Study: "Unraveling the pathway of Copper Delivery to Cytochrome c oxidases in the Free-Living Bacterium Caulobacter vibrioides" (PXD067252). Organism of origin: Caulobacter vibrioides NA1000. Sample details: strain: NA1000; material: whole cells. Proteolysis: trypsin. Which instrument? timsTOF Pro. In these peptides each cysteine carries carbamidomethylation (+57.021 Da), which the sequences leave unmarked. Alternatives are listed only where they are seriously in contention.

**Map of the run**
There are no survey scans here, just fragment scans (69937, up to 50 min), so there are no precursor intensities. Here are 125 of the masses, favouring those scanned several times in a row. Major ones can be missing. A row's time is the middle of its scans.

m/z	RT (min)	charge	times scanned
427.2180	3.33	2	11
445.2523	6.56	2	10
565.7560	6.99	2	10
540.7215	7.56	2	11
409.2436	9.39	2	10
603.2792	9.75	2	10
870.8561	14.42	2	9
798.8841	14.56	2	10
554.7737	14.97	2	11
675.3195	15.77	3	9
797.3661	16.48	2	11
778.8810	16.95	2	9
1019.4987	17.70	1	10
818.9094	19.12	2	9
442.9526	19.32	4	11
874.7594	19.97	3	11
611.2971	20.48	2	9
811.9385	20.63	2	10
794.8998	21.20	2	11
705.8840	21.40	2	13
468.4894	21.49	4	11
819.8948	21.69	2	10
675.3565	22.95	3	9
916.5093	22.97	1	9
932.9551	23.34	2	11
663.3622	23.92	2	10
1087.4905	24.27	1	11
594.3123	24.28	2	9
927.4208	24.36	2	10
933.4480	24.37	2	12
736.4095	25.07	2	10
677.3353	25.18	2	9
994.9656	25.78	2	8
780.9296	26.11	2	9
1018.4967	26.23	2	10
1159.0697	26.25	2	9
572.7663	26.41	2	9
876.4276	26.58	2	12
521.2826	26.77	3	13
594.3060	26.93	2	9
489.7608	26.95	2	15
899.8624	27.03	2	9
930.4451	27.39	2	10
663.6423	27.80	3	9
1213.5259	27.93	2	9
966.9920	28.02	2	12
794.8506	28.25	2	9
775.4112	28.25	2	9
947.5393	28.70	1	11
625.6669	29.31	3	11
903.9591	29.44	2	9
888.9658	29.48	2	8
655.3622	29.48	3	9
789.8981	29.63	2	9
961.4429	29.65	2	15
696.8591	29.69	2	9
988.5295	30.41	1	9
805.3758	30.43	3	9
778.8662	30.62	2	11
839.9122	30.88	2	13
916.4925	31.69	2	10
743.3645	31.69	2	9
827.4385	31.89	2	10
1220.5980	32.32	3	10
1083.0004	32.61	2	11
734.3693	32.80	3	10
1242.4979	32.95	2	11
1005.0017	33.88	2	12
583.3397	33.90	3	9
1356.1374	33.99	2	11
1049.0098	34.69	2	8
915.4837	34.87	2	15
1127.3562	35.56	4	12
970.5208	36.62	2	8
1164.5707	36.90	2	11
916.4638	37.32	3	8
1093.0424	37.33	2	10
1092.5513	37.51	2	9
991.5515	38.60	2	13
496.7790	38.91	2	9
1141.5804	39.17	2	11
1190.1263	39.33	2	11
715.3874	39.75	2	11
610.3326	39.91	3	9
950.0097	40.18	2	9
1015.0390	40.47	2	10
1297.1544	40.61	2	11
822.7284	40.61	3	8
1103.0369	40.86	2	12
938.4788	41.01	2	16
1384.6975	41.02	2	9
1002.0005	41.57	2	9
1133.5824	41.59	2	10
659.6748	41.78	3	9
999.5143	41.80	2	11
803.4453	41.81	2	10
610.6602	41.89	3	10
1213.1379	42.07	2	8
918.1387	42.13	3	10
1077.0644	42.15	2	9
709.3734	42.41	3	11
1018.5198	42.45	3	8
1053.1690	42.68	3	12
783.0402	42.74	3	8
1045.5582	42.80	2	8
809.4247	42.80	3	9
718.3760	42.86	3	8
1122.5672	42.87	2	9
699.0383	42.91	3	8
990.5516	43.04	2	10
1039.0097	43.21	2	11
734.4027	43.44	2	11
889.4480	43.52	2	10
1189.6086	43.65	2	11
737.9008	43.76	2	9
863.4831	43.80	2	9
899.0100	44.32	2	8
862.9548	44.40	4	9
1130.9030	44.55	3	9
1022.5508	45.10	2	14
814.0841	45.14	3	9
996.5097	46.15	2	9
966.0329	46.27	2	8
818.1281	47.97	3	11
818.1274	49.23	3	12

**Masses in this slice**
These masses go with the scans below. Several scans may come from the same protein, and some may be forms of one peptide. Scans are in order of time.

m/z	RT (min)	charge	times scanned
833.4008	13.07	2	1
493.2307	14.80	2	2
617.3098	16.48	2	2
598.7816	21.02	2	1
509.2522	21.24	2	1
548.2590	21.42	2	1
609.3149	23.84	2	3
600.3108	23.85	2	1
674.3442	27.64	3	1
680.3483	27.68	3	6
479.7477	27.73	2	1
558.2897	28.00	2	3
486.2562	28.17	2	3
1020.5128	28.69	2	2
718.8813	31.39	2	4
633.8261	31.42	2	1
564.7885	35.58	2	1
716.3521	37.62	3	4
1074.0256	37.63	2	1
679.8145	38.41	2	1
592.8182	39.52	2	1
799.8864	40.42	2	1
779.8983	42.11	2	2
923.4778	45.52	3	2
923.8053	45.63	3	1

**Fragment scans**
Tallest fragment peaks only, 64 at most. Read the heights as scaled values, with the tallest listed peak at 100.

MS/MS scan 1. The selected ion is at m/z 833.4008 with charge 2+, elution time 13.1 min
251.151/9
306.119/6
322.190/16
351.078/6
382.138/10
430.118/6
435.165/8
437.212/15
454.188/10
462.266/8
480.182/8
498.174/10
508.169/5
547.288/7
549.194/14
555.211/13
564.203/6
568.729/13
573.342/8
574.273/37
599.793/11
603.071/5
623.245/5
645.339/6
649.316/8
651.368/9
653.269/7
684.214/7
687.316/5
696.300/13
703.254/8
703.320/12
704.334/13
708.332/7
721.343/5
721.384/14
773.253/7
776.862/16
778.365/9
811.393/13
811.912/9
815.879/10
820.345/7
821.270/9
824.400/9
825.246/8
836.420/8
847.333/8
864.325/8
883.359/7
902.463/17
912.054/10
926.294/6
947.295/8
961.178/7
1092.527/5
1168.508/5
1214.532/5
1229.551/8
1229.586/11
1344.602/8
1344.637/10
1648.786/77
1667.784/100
Annotated peaks:
- y4, 462.266
- y7 +AST, 721.384
- y10 +EQN, 1092.527
- y11 +H, 1229.586
- y12 +D, 1344.602
- y13^2 +A, 708.332
- y14^2 +H, 776.862
- b2 +LH, 251.151
- b3 +A, 322.190
- b4 +D, 437.212
- b5 +H, 574.273
- b6 +E, 703.320
- parent-H2O^2, 824.400
- DHE internal, 382.138
Best candidate: LHADHEQNASTSTVR
P(correct): 0.99
Source protein: Citrate synthase (CCNA_01983, A0A0H3C985)

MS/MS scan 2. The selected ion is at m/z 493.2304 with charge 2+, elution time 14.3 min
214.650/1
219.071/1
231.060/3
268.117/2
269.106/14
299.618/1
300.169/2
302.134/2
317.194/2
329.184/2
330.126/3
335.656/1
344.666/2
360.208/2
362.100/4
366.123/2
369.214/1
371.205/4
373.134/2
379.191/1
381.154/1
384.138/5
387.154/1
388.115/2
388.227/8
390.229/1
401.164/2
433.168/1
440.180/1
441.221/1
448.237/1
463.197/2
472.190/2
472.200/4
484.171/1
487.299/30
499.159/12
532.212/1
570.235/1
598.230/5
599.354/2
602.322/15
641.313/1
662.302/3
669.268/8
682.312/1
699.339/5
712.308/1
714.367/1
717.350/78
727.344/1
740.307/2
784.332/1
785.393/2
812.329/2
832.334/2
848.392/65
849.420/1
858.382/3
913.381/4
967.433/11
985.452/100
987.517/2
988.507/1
Annotated peaks:
- y3 +AAR, 317.194
- y4 +A, 388.227
- y5 +V, 487.299
- y6 +D, 602.322
- y7 +D, 717.350
- y8 +M, 848.392
- b2 +HM, 269.106
- b3 +D, 384.138
- b4 +D, 499.159
- b5 +V, 598.230
- b5^2, 299.618
- b6 +A, 669.268
- b7 +A, 740.307
- y3-NH3, 300.169
- y4-NH3, 371.205
- y7-H2O, 699.339
- b3-H2O, 366.123
- a5, 570.235
- a7, 712.308
- parent, 985.452
- DD internal, 231.060
- MDD internal, 362.100
- DDVA internal, 401.164
Best candidate: HMDDVAAAR
P(correct): 0.99
Source protein: SalR-family ligand-binding transcriptional regulator (CCNA_02401, A0A0H3CAD0)

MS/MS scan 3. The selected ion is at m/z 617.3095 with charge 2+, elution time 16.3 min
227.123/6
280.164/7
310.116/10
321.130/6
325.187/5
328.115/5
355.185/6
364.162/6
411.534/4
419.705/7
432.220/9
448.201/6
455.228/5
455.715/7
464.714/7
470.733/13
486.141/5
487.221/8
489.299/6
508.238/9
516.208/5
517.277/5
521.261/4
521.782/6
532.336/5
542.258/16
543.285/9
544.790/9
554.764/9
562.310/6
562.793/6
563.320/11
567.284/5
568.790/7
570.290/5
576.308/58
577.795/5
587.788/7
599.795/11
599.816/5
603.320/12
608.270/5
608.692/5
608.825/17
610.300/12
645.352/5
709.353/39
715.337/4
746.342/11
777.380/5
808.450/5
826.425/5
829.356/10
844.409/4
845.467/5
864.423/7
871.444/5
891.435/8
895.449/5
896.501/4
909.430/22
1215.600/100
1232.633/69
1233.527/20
Annotated peaks:
- y6, 562.310
- y7 +M(ox), 709.353
- y7^2, 355.185
- y8^2 +E, 419.705
- y9 +A, 909.430
- y9^2, 455.228
- b3 +QPV, 325.187
- y7-CH4SO, 645.352
- y9-H2O, 891.435
- b5-NH3, 508.238
- b8-NH3, 829.356
Best candidate: QPVAEM(ox)SSVAAK
P(correct): 0.90
Source protein: SalR-family ligand-binding transcriptional regulator (CCNA_02401, A0A0H3CAD0)

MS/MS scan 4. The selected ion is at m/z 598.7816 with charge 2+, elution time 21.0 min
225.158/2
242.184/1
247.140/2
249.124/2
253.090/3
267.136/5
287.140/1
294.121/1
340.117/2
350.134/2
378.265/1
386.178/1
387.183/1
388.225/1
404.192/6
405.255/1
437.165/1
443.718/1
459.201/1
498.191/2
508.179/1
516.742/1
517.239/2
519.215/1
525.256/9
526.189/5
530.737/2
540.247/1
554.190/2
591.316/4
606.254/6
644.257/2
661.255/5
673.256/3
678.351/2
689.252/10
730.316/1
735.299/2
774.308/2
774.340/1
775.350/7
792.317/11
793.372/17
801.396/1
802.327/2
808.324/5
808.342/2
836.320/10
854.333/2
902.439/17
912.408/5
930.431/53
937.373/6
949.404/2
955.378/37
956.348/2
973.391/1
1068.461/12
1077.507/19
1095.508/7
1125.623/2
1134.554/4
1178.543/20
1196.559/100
Annotated peaks:
- y2 +FT, 267.136
- y3 +H, 404.192
- y4 +D, 519.215
- y5 +S, 606.254
- y6 +E, 735.299
- y7 +G, 792.317
- y8 +Y, 955.378
- y9 +I, 1068.461
- b2 +KI, 242.184
- b3 +Y, 405.255
- b5 +GE, 591.316
- b6 +S, 678.351
- b7 +D, 793.372
- b8 +H, 930.431
- b9 +F, 1077.507
- y2-H2O, 249.124
- y3-H2O, 386.178
- y7-H2O, 774.308
- y8-H2O, 937.373
- b2-NH3, 225.158
- b3-NH3, 388.225
- b7-H2O, 775.350
- b8-H2O, 912.408
- b9-NH3^2, 530.737
- a8, 902.439
- parent, 1196.559
- YGE internal, 350.134
- YGES internal, 437.165
Best candidate: KIYGESDHFT
P(correct): 0.99
Source protein: Citrate synthase (CCNA_01983, A0A0H3C985)

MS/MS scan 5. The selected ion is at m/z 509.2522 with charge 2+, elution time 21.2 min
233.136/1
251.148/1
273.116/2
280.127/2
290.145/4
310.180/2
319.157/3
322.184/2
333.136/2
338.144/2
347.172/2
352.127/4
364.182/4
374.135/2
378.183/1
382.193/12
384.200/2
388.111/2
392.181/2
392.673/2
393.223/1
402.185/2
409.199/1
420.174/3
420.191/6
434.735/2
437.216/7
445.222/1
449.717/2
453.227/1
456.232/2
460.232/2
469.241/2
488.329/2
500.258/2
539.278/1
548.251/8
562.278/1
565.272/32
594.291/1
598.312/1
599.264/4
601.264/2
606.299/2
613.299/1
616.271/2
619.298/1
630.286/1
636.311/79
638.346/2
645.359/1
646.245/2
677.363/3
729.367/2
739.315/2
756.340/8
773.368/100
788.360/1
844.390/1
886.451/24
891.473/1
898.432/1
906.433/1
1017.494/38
Annotated peaks:
- y2 +DR, 290.145
- y3 +F, 437.216
- y4 +Q, 565.272
- y5 +A, 636.311
- y6 +H, 773.368
- y7 +L, 886.451
- b3 +MLH, 382.193
- b4 +A, 453.227
- y2-NH3, 273.116
- y3-NH3, 420.191
- y4-NH3, 548.251
- y6-NH3, 756.340
- y6-H2O^2, 378.183
- b3-H2O, 364.182
- parent, 1017.494
- LH internal, 251.148
- AQF internal, 347.172
Best candidate: MLHAQFDR
P(correct): 0.99
Source protein: Citrate synthase (CCNA_01983, A0A0H3C985)

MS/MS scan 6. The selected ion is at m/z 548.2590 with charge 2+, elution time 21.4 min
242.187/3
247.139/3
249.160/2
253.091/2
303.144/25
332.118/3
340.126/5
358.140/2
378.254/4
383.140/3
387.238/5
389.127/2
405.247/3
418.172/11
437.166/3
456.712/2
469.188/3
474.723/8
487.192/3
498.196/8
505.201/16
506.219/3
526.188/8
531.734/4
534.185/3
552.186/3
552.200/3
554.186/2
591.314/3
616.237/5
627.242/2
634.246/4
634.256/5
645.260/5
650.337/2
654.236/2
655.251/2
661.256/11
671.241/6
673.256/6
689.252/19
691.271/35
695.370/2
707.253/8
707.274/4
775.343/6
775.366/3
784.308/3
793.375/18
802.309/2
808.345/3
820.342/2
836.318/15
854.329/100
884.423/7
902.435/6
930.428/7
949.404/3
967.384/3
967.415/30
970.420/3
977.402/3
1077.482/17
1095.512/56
Compared with scan 4, this peptide measures about 101.05 Da lighter. Recurring here: scan 4's b2, b3, b5, b7 and b8. Moved by the same mass: scan 4's y3 to 303.144 (y2 here), y4 to 418.172 (y3 here), y5 to 505.201 (y4 here), y6 to 634.246 (y5 here), y7 to 691.271 (y6 here).
Annotated peaks:
- y2 +HF, 303.144
- y3 +D, 418.172
- y4 +S, 505.201
- y5 +E, 634.246
- y6 +G, 691.271
- y7 +Y, 854.329
- y8 +I, 967.415
- b2 +KI, 242.187
- b3 +Y, 405.247
- b5 +GE, 591.314
- b7 +SD, 793.375
- b8 +H, 930.428
- y4-H2O, 487.192
- y5-H2O, 616.237
- y6-H2O, 673.256
- y7-H2O, 836.318
- y8-H2O, 949.404
- b3-H2O, 387.238
- b7-H2O, 775.366
- b8-H2O^2, 456.712
- a8, 902.435
- parent, 1095.512
- DH internal, 253.091
- SDH internal, 340.126
- GESD internal, 389.127
- YGES internal, 437.166
Best candidate: KIYGESDHF
P(correct): 0.99
Source protein: Citrate synthase (CCNA_01983, A0A0H3C985)

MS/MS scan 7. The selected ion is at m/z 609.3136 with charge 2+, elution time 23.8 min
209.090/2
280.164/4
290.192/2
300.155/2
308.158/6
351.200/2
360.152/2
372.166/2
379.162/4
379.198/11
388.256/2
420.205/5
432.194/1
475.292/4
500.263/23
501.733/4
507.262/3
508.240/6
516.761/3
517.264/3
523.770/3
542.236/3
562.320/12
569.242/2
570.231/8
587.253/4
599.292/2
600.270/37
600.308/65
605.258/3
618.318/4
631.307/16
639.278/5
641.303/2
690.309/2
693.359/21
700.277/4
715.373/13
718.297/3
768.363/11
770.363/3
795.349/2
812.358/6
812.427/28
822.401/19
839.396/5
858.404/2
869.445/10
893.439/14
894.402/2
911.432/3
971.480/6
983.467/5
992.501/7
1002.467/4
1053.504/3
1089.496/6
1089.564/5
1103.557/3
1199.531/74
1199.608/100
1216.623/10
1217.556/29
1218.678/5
Relative to scan 3, the neutral mass is about 15.99 Da lighter. Shared peaks include scan 3's y6. Shifted by that mass: scan 3's y7 to 693.359, y9 to 893.439.
Annotated peaks:
- y4, 388.256
- y5 +S, 475.292
- y6 +S, 562.320
- y7 +M, 693.359
- y8 +E, 822.401
- y9 +A, 893.439
- y10 +V, 992.501
- y11 +P, 1089.564
- b2-NH3, 209.090
- b3-NH3, 308.158
- b4-NH3, 379.198
- b5-H2O, 507.262
- b5-NH3, 508.240
- b6-NH3, 639.278
- b8-H2O, 812.358
- b9-H2O, 911.432
- b11-H2O, 1053.504
- parent-H2O^2, 600.308
- VAE internal, 300.155
Best candidate: QPVAEMSSVAAK
P(correct): 0.99
Source protein: SalR-family ligand-binding transcriptional regulator (CCNA_02401, A0A0H3CAD0)
Further peaks fit a co-eluting peptide: QSYAHMPMPR (2+), giving b3 379.162, y4 500.263, b5 587.253, y5 631.307, b6 718.297, y6 768.363, y7 839.396, y8 1002.467, y9 1089.496

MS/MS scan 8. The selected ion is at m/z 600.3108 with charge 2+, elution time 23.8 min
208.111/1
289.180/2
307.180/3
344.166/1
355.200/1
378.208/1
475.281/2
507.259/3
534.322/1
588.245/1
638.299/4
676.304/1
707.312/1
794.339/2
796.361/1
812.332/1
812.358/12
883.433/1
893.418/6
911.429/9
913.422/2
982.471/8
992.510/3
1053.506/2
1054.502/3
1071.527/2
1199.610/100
Annotated peaks:
- y5, 475.281
- b8, 812.358
- b9 +V, 911.429
- b10 +A, 982.471
- b11 +A, 1053.506
- b2-H2O, 208.111
- b3-H2O, 307.180
- b4-H2O, 378.208
- b5-H2O, 507.259
- b6-H2O, 638.299
- b7-H2O, 707.312
- b8-H2O, 794.339
- b9-H2O, 893.418
- a9, 883.433
- parent, 1199.610
Best candidate: QPVAEMS(-h2o)SVAAK
P(correct): 0.25
Alternatives: QPVAE(-h2o)MSSVAAK (0.20)
Source protein: SalR-family ligand-binding transcriptional regulator (CCNA_02401, A0A0H3CAD0), if the peptide is right

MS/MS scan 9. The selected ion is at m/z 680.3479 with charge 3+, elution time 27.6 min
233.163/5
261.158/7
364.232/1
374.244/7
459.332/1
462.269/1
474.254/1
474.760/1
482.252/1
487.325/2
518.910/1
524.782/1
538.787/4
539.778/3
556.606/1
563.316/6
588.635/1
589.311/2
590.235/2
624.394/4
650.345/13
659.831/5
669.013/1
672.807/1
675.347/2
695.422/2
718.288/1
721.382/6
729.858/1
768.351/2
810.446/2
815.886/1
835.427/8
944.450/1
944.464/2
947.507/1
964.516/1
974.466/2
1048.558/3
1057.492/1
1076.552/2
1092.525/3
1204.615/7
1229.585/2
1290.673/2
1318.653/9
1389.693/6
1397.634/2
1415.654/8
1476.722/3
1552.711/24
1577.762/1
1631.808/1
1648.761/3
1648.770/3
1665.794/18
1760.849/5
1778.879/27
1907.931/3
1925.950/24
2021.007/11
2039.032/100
Against scan 1, the neutral mass is about 373.23 Da heavier. Recurring here: that scan's y4, y7, y10 and y11. Moved by the same mass: that scan's b2 to 624.394 (b5 here), b3 to 695.422 (b6 here), b4 to 810.446 (b7 here), b5 to 947.507 (b8 here), b6 to 1076.552 (b9 here).
Annotated peaks:
- y4, 462.269
- y5 +T, 563.316
- y6 +S, 650.345
- y7 +A, 721.382
- y8 +N, 835.427
- y9^2 +Q, 482.252
- y10 +E, 1092.525
- y11 +H, 1229.585
- y12^2 +D, 672.807
- y13 +A, 1415.654
- y14 +H, 1552.711
- y15 +L, 1665.794
- y16 +I, 1778.879
- y17 +F, 1925.950
- b2 +IF, 261.158
- b3 +I, 374.244
- b4 +L, 487.325
- b5 +H, 624.394
- b6 +A, 695.422
- b7 +D, 810.446
- b8 +H, 947.507
- b8^2, 474.254
- b9 +E, 1076.552
- b9^2, 538.787
- b10 +Q, 1204.615
- b11 +N, 1318.653
- b11^2, 659.831
- b12 +A, 1389.693
- b13 +S, 1476.722
- b14 +T, 1577.762
- y13-H2O, 1397.634
- y14-NH3^2, 768.351
- y15-NH3, 1648.770
- y16-H2O, 1760.849
- y17-H2O, 1907.931
- b13-H2O^2, 729.858
- a2, 233.163
- a4, 459.332
- a9, 1048.558
- parent, 2039.032
- ILH internal, 364.232
Best candidate: IFILHADHEQNASTSTVR
P(correct): 0.99
Source protein: Citrate synthase (CCNA_01983, A0A0H3C985)

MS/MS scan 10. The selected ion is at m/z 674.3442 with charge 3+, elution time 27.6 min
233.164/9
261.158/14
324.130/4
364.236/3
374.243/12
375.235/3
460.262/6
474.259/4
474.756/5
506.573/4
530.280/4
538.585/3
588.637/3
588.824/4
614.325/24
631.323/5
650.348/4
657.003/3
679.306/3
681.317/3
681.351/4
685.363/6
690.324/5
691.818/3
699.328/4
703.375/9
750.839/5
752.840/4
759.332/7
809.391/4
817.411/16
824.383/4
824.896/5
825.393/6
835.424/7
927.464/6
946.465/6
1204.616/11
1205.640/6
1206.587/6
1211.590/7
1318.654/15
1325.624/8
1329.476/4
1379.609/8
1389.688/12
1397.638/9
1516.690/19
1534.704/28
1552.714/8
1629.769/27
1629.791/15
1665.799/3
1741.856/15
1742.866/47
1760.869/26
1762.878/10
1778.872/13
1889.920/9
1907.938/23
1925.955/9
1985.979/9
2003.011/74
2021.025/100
Annotated peaks:
- y3 +TVR, 375.235
- y7, 703.375
- y8 +N, 817.411
- y11 +HEQ, 1211.590
- y13 +AD, 1397.638
- y13^2, 699.328
- y14 +H, 1534.704
- y15^2 +L, 824.383
- y16 +I, 1760.869
- y17 +F, 1907.938
- b2 +IF, 261.158
- b3 +I, 374.243
- b8^2, 474.259
- b10 +EQ, 1204.616
- b11 +N, 1318.654
- b12 +A, 1389.688
- y6-H2O, 614.325
- y7-H2O, 685.363
- y9-H2O, 927.464
- y13-H2O, 1379.609
- y13-H2O^2, 690.324
- y14-H2O, 1516.690
- y14-NH3^2, 759.332
- y16-H2O, 1742.866
- y17-H2O, 1889.920
- b15-NH3, 1629.769
- a2, 233.164
- parent, 2021.025
- HAD internal, 324.130
- ILH internal, 364.236
Best candidate: IFILHADHEQNAST(-h2o)STVR
P(correct): 0.30
Alternatives: IFILHADHEQNAS(-h2o)TSTVR (0.25); IFILHADHEQNASTS(-h2o)TVR (0.25)
Source protein: Citrate synthase (CCNA_01983, A0A0H3C985)

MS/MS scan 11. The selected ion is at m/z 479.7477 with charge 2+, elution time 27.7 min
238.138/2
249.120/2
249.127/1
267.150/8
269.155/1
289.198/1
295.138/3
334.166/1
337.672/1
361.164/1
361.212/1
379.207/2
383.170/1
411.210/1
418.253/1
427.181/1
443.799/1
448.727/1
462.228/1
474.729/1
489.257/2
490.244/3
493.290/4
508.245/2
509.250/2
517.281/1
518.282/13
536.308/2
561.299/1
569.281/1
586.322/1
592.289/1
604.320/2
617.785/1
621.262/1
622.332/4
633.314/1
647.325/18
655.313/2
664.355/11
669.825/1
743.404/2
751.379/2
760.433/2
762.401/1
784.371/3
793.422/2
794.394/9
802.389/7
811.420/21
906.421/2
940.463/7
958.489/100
Annotated peaks: none made
Best candidate: unidentified

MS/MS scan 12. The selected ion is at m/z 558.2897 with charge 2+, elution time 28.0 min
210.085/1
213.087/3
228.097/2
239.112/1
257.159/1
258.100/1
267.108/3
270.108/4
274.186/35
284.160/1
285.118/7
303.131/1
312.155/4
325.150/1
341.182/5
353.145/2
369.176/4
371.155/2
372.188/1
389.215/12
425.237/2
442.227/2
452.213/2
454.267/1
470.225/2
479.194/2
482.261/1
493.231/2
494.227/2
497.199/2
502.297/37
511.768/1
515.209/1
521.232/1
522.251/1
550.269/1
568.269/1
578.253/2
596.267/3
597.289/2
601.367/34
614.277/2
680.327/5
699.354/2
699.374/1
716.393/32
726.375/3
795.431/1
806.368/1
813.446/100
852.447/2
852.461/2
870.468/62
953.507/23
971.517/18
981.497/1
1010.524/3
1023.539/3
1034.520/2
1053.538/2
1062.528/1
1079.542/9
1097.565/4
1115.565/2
Annotated peaks:
- y2 +VR, 274.186
- y3 +D, 389.215
- y4 +I, 502.297
- y5 +V, 601.367
- y6 +D, 716.393
- y7 +P, 813.446
- y8 +G, 870.468
- y9 +T, 971.517
- b4, 303.131
- b6 +PD, 515.209
- b7 +V, 614.277
- y2-NH3, 257.159
- y3-NH3, 372.188
- y7-H2O, 795.431
- y8-H2O, 852.461
- y9-H2O, 953.507
- b3-H2O, 228.097
- b4-H2O, 285.118
- b6-H2O, 497.199
- b7-H2O, 596.267
- parent, 1115.565
- PD internal, 213.087
- GPD internal, 270.108
- PDV internal, 312.155
- GPDV internal, 369.176
- TGPD internal, 371.155
- PDVI internal, 425.237
Best candidate: GSTGPDVIDVR
P(correct): 0.99
Source protein: Citrate synthase (CCNA_01983, A0A0H3C985)

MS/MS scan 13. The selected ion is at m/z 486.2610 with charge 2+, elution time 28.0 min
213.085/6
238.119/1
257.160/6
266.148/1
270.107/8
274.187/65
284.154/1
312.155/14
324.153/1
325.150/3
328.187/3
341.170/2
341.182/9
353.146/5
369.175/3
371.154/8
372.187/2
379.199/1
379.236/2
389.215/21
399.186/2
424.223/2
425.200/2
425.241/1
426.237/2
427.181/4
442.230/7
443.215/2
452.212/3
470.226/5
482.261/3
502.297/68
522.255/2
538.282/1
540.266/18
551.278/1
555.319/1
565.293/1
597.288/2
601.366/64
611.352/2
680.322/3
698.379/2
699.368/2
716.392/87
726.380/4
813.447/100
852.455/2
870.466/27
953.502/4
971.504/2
Relative to scan 12, the neutral mass is about 144.06 Da lighter. Shared peaks include scan 12's y2, y3, y4, y5, y6, y7 and y8. Shifted by that mass: that scan's b6 to 371.154 (b4 here), b7 to 470.226 (b5 here).
Annotated peaks:
- y2 +VR, 274.187
- y3 +D, 389.215
- y4 +I, 502.297
- y5 +V, 601.366
- y6 +D, 716.392
- y7 +P, 813.447
- y8 +G, 870.466
- b4, 371.154
- b5 +V, 470.226
- y2-NH3, 257.160
- y3-NH3, 372.187
- y6-H2O, 698.379
- y6-NH3, 699.368
- y8-H2O, 852.455
- b3-H2O, 238.119
- b4-H2O, 353.146
- b5-H2O, 452.212
- b6-H2O, 565.293
- b7-H2O, 680.322
- a5, 442.230
- PD internal, 213.085
- GPD internal, 270.107
- PDV internal, 312.155
- DVI internal, 328.187
- GPDV internal, 369.175
- PDVI internal, 425.241
- DVID internal, 443.215
- PDVID internal, 540.266
Best candidate: TGPDVIDVR
P(correct): 0.99
Source protein: Citrate synthase (CCNA_01983, A0A0H3C985)

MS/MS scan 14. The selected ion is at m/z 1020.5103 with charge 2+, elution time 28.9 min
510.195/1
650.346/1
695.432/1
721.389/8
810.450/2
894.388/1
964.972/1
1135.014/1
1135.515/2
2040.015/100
Annotated peaks:
- y6, 650.346
- y7 +A, 721.389
- b6, 695.432
- b7 +D, 810.450
- parent, 2040.015
Best candidate: IFILHADHEQN(deam)ASTSTVR
P(correct): 0.45
Alternatives: IFILHADHEQ(deam)NASTSTVR (0.15)
Source protein: Citrate synthase (CCNA_01983, A0A0H3C985), if the peptide is right

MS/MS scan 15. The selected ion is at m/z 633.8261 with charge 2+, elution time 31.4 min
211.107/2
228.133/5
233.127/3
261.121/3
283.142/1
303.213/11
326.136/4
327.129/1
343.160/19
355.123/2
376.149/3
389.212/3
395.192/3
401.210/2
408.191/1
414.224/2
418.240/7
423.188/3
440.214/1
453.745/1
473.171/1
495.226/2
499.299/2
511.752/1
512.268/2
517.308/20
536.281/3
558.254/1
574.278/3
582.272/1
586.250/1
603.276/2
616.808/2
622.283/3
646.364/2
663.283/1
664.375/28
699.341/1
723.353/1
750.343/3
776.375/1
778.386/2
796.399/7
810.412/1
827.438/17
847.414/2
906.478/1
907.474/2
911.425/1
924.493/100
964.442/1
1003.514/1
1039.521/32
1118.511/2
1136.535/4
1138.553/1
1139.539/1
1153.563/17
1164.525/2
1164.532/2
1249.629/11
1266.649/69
Annotated peaks:
- y2 +RK, 303.213
- y3 +D, 418.240
- y4 +V, 517.308
- y5 +F, 664.375
- y6 +Y, 827.438
- y6^2, 414.224
- y7 +P, 924.493
- y8 +D, 1039.521
- y9 +N, 1153.563
- b2 +LN, 228.133
- b3 +D, 343.160
- b4 +P, 440.214
- b5 +Y, 603.276
- b6 +F, 750.343
- b8 +VD, 964.442
- y3-NH3, 401.210
- y4-H2O, 499.299
- y5-H2O, 646.364
- y6-NH3, 810.412
- y7-H2O, 906.478
- y7-NH3, 907.474
- y7-H2O^2, 453.745
- y8-NH3^2, 511.752
- y9-NH3, 1136.535
- b2-NH3, 211.107
- b3-NH3, 326.136
- b4-NH3, 423.188
- b5-NH3, 586.250
- parent, 1266.649
- PY-CO internal, 233.127
- PY internal, 261.121
- NDP internal, 327.129
- DPY internal, 376.149
- PYF internal, 408.191
- PYFVD internal, 622.283
- PYFVDR internal, 778.386
Best candidate: LNDPYFVDRK
P(correct): 0.99
Source protein: Citrate synthase (CCNA_01983, A0A0H3C985)

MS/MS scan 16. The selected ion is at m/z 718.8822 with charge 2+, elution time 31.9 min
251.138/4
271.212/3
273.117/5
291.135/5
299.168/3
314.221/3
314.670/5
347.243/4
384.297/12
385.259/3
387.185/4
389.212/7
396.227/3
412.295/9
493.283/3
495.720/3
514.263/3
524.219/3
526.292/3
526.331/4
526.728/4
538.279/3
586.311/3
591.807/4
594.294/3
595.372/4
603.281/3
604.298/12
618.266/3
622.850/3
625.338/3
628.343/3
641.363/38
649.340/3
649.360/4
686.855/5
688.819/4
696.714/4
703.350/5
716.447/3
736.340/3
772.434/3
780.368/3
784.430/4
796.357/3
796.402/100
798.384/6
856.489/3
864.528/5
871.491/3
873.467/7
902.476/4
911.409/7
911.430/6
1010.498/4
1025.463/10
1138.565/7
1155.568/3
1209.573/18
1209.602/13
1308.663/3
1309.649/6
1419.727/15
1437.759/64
Annotated peaks:
- y3 +VDR, 389.212
- y6 +PYF, 796.402
- y7 +D, 911.430
- y8 +N, 1025.463
- y9 +L, 1138.565
- y10 +A, 1209.602
- y11 +V, 1308.663
- b4, 412.295
- b5 +N, 526.331
- b6 +D, 641.363
- y2-NH3, 273.117
- a3, 271.212
- a4, 384.297
Best candidate: KVALNDPYFVDR
P(correct): 0.99
Source protein: Citrate synthase (CCNA_01983, A0A0H3C985)

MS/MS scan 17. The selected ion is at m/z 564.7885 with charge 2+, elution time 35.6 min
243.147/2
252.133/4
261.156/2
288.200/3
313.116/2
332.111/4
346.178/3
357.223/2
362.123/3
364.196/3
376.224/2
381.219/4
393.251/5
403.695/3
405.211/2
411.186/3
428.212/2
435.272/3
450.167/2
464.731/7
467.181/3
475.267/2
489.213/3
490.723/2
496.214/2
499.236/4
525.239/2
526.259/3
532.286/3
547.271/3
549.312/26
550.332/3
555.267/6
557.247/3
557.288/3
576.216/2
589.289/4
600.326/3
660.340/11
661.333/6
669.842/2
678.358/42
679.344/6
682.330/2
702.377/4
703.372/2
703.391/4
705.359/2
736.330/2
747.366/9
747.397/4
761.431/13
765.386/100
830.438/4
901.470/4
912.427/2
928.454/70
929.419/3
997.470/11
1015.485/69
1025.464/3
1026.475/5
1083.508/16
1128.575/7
Annotated peaks:
- y2 +LR, 288.200
- y3 +F, 435.272
- y4 +N, 549.312
- y5 +E, 678.358
- y6 +S, 765.386
- y7 +Y, 928.454
- y7^2, 464.731
- y8 +S, 1015.485
- y4-NH3, 532.286
- y5-H2O, 660.340
- y5-NH3, 661.333
- y8-H2O, 997.470
- y8-H2O^2, 499.236
- b3-H2O, 346.178
- parent, 1128.575
- SYSE internal, 467.181
Best candidate: LSYSENFLR
P(correct): 0.99
Source protein: Citrate synthase (CCNA_01983, A0A0H3C985)

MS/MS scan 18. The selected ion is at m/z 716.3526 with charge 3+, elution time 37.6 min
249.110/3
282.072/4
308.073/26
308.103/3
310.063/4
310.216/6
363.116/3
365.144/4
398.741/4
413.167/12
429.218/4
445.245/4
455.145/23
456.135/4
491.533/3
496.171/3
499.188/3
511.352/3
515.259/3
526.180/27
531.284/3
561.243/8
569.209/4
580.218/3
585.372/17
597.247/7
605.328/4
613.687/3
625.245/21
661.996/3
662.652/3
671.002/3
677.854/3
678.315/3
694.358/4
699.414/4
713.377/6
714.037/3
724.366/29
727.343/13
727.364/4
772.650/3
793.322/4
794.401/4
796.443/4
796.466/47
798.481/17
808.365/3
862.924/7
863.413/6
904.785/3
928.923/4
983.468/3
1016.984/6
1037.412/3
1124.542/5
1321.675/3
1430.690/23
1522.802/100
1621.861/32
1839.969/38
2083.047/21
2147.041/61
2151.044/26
Annotated peaks:
- y5, 585.372
- y6 +N, 699.414
- y7 +P, 796.466
- y7^2, 398.741
- y11^2, 677.854
- y12^2 +A, 713.377
- y13 +P, 1522.802
- y14 +V, 1621.861
- y16 +FA, 1839.969
- b2 +M(ox)C, 308.073
- b3 +F, 455.145
- b4 +A, 526.180
- b5 +V, 625.245
- b9, 1037.412
- a5, 597.247
- parent, 2147.041
- CF internal, 308.103
- PAED internal, 413.167
- PAEDWK internal, 727.343
Best candidate: M(ox)CFAVPAEDWKPNPVLTR
P(correct): 0.99
Source protein: Citrate synthase (CCNA_01983, A0A0H3C985)

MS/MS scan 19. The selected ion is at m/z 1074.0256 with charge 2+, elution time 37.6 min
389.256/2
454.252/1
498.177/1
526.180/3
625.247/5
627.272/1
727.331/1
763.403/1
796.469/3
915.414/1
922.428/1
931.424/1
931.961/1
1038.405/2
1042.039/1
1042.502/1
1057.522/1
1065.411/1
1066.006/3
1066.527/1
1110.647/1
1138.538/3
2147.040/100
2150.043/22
Same neutral mass as scan 18, in a different charge state and at about the same time. Recurring here: scan 18's b4, b5 and y7.
Annotated peaks:
- y3 +LTR, 389.256
- y7, 796.469
- y9 +WK, 1110.647
- b4, 526.180
- b5 +V, 625.247
- parent, 2147.040
Best candidate: M(ox)CFAVPAEDWKPNPVLTR
P(correct): 0.90
Source protein: Citrate synthase (CCNA_01983, A0A0H3C985)

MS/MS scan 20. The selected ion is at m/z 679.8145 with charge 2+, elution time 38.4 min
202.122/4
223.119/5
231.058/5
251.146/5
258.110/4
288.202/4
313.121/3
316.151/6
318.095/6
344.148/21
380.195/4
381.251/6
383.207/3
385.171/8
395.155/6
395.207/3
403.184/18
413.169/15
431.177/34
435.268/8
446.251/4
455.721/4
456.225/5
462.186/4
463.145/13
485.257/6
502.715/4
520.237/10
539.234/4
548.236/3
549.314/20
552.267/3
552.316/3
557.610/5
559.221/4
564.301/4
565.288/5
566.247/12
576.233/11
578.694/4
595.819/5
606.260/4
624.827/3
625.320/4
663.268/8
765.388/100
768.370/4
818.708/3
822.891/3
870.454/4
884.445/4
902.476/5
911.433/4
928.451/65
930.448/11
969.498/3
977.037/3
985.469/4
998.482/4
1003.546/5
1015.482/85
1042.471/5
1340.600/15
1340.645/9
Against scan 17, the neutral mass is about 230.05 Da heavier. Recurring here: scan 17's y2, y3, y4, y6, y7 and y8.
Annotated peaks:
- y2 +LR, 288.202
- y3 +F, 435.268
- y4 +N, 549.314
- y6 +SE, 765.388
- y7 +Y, 928.451
- y8 +S, 1015.482
- b2 +N(deam)D, 231.058
- b3 +L, 344.148
- b4 +S, 431.177
- y7-NH3, 911.433
- y7-H2O^2, 455.721
- b4-H2O, 413.169
- b5-H2O, 576.233
- b6-H2O, 663.268
- a3, 316.151
- a4, 403.184
Best candidate: N(deam)DLSYSENFLR
P(correct): 0.98
Source protein: Citrate synthase (CCNA_01983, A0A0H3C985)

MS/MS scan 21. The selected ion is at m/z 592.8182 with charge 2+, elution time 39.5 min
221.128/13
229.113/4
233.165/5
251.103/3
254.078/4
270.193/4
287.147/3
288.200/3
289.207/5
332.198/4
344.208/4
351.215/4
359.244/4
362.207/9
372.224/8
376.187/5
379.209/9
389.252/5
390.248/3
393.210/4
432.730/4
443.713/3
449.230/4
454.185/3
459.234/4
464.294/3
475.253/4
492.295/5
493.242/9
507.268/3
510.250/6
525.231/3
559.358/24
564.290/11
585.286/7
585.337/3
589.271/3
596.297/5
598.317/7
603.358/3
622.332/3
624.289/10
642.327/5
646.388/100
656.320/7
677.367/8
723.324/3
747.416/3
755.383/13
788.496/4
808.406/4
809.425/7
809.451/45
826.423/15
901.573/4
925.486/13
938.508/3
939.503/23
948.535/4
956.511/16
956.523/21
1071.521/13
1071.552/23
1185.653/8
Annotated peaks:
- y2 +LR, 288.200
- y3 +T, 389.252
- y5 +GI, 559.358
- y6 +S, 646.388
- y7 +Y, 809.451
- y8 +F, 956.523
- y9 +D, 1071.552
- b3 +IDF, 376.187
- y2-H2O, 270.193
- y3-NH3, 372.224
- y8-H2O, 938.508
- y8-NH3, 939.503
- YS internal, 251.103
Best candidate: IDFYSGITLR
P(correct): 0.99
Source protein: Citrate synthase (CCNA_01983, A0A0H3C985)

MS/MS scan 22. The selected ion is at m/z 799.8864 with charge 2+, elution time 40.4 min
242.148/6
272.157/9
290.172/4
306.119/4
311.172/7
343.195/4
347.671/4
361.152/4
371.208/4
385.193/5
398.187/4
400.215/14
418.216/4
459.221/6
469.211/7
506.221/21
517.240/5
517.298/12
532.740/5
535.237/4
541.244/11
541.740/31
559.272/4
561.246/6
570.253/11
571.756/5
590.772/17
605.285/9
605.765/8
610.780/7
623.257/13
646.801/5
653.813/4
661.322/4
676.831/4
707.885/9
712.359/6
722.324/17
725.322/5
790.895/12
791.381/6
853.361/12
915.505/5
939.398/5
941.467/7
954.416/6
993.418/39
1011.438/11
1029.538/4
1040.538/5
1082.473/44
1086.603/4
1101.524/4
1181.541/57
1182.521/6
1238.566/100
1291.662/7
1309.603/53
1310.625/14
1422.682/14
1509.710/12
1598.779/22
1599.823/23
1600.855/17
Annotated peaks:
- y3 +LSA, 290.172
- y6 +VGA, 517.298
- b6, 623.257
- b7 +V, 722.324
- b8 +M, 853.361
- b9 +T, 954.416
- b10 +G, 1011.438
- b10^2, 506.221
- b11 +A, 1082.473
- b11^2, 541.740
- b12 +V, 1181.541
- b13 +G, 1238.566
- b14 +A, 1309.603
- b15 +L, 1422.682
- b16 +S, 1509.710
- y3-H2O, 272.157
- y4-H2O, 343.195
- y5-H2O, 400.215
- y12-H2O, 1029.538
- b3-H2O, 306.119
- b10-H2O, 993.418
- b11-H2O^2, 532.740
- b13-H2O^2, 610.780
- parent-NH3^2, 791.381
- GAL internal, 242.148
- MTGA internal, 361.152
Best candidate: DAHPMAVMTGAVGALSA
P(correct): 0.99
Source protein: Citrate synthase (CCNA_01983, A0A0H3C985)

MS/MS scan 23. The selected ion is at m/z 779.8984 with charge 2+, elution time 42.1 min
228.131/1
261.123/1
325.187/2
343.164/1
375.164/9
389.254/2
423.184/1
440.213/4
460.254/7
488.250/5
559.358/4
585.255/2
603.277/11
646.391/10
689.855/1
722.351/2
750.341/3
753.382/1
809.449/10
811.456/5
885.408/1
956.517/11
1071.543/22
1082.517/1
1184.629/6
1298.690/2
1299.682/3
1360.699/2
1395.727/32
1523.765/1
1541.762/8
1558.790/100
Compared with scan 21, this peptide measures about 374.16 Da heavier. The peaks in common include scan 21's y3, y5, y6, y7, y8 and y9. Moved by the same mass: that scan's b3 to 750.341 (b6 here).
Annotated peaks:
- y3 +TLR, 389.254
- y5 +GI, 559.358
- y6 +S, 646.391
- y7 +Y, 809.449
- y8 +F, 956.517
- y9 +D, 1071.543
- y10 +I, 1184.629
- y11 +N, 1298.690
- y12 +P, 1395.727
- b2 +YP, 261.123
- b3 +N, 375.164
- b4 +I, 488.250
- b5 +D, 603.277
- b6 +F, 750.341
- y12-NH3^2, 689.855
- a4, 460.254
- a6, 722.351
- parent, 1558.790
- PNI internal, 325.187
- PNID internal, 440.213
Best candidate: YPNIDFYSGITLR
P(correct): 0.99
Source protein: Citrate synthase (CCNA_01983, A0A0H3C985)

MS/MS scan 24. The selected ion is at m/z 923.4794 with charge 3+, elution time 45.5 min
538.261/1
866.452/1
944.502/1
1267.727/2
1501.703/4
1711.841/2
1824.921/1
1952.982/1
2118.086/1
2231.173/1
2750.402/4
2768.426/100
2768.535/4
Annotated peaks:
- y8, 944.502
- y11 +PLL, 1267.727
- y19, 2118.086
- y20 +L, 2231.173
- b5, 538.261
- b14, 1501.703
- b16 +PL, 1711.841
- b17 +L, 1824.921
- b18 +Q, 1952.982
- parent, 2768.426
Best candidate: TAHEVLAELGHNNDPLLQVAQELEK
P(correct): 0.90
Source protein: Citrate synthase (CCNA_01983, A0A0H3C985)

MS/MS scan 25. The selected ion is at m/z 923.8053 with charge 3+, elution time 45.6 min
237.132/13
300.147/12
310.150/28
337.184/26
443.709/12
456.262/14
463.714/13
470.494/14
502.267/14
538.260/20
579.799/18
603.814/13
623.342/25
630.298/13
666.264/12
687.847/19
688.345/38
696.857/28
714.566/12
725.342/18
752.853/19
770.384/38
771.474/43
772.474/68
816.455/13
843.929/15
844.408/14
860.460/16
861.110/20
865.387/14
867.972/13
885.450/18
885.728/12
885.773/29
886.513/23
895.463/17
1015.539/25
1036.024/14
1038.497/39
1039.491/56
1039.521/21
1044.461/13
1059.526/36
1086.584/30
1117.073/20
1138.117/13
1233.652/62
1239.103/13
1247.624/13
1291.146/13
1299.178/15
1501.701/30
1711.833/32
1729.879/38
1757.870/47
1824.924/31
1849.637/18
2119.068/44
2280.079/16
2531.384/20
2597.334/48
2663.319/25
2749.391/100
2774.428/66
Annotated peaks: none made
Best candidate: none found

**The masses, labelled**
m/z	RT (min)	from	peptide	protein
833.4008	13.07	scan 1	LHADHEQNASTSTVR	Citrate synthase (A0A0H3C985)
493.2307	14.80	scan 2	HMDDVAAAR	SalR-family ligand-binding transcriptional regulator (A0A0H3CAD0)
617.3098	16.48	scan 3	QPVAEM(ox)SSVAAK	SalR-family ligand-binding transcriptional regulator (A0A0H3CAD0)
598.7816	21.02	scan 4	KIYGESDHFT	Citrate synthase (A0A0H3C985)
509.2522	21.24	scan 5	MLHAQFDR	Citrate synthase (A0A0H3C985)
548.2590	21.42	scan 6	KIYGESDHF	Citrate synthase (A0A0H3C985)
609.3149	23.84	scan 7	QPVAEMSSVAAK	SalR-family ligand-binding transcriptional regulator (A0A0H3CAD0)
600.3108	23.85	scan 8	QPVAEMS(-h2o)SVAAK (only a guess)	SalR-family ligand-binding transcriptional regulator (A0A0H3CAD0), if the peptide is right
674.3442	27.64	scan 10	IFILHADHEQNAST(-h2o)STVR (site uncertain)	Citrate synthase (A0A0H3C985)
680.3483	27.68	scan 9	IFILHADHEQNASTSTVR	Citrate synthase (A0A0H3C985)
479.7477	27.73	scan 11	unknown	-
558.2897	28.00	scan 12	GSTGPDVIDVR	Citrate synthase (A0A0H3C985)
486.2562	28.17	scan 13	TGPDVIDVR	Citrate synthase (A0A0H3C985)
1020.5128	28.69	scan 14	IFILHADHEQN(deam)ASTSTVR (only a guess)	Citrate synthase (A0A0H3C985), if the peptide is right
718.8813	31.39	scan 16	KVALNDPYFVDR	Citrate synthase (A0A0H3C985)
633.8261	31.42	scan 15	LNDPYFVDRK	Citrate synthase (A0A0H3C985)
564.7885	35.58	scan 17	LSYSENFLR	Citrate synthase (A0A0H3C985)
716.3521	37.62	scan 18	M(ox)CFAVPAEDWKPNPVLTR	Citrate synthase (A0A0H3C985)
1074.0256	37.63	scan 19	M(ox)CFAVPAEDWKPNPVLTR	Citrate synthase (A0A0H3C985)
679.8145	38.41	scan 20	N(deam)DLSYSENFLR	Citrate synthase (A0A0H3C985)
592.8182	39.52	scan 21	IDFYSGITLR	Citrate synthase (A0A0H3C985)
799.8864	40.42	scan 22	DAHPMAVMTGAVGALSA	Citrate synthase (A0A0H3C985)
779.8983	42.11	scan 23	YPNIDFYSGITLR	Citrate synthase (A0A0H3C985)
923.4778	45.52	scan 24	TAHEVLAELGHNNDPLLQVAQELEK	Citrate synthase (A0A0H3C985)
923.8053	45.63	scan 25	unknown	-

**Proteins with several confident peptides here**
- Scans 1, 4, 5, 6, 9, 10, 12, 13, 15, 16, 17, 18, 19, 20, 21, 22, 23 and 24: 16 peptides of Citrate synthase (CCNA_01983, A0A0H3C985). These scans cover residues 21-41, 112-119, 127-143, 189-217, 222-239, 319-355 and 357-369 of its 426 residues. Scan 14 may belong here too.
- Scans 2, 3 and 7: 2 peptides of SalR-family ligand-binding transcriptional regulator (CCNA_02401, A0A0H3CAD0). These scans cover residues 171-179 and 304-315 of its 350 residues. Scan 8 may belong here too.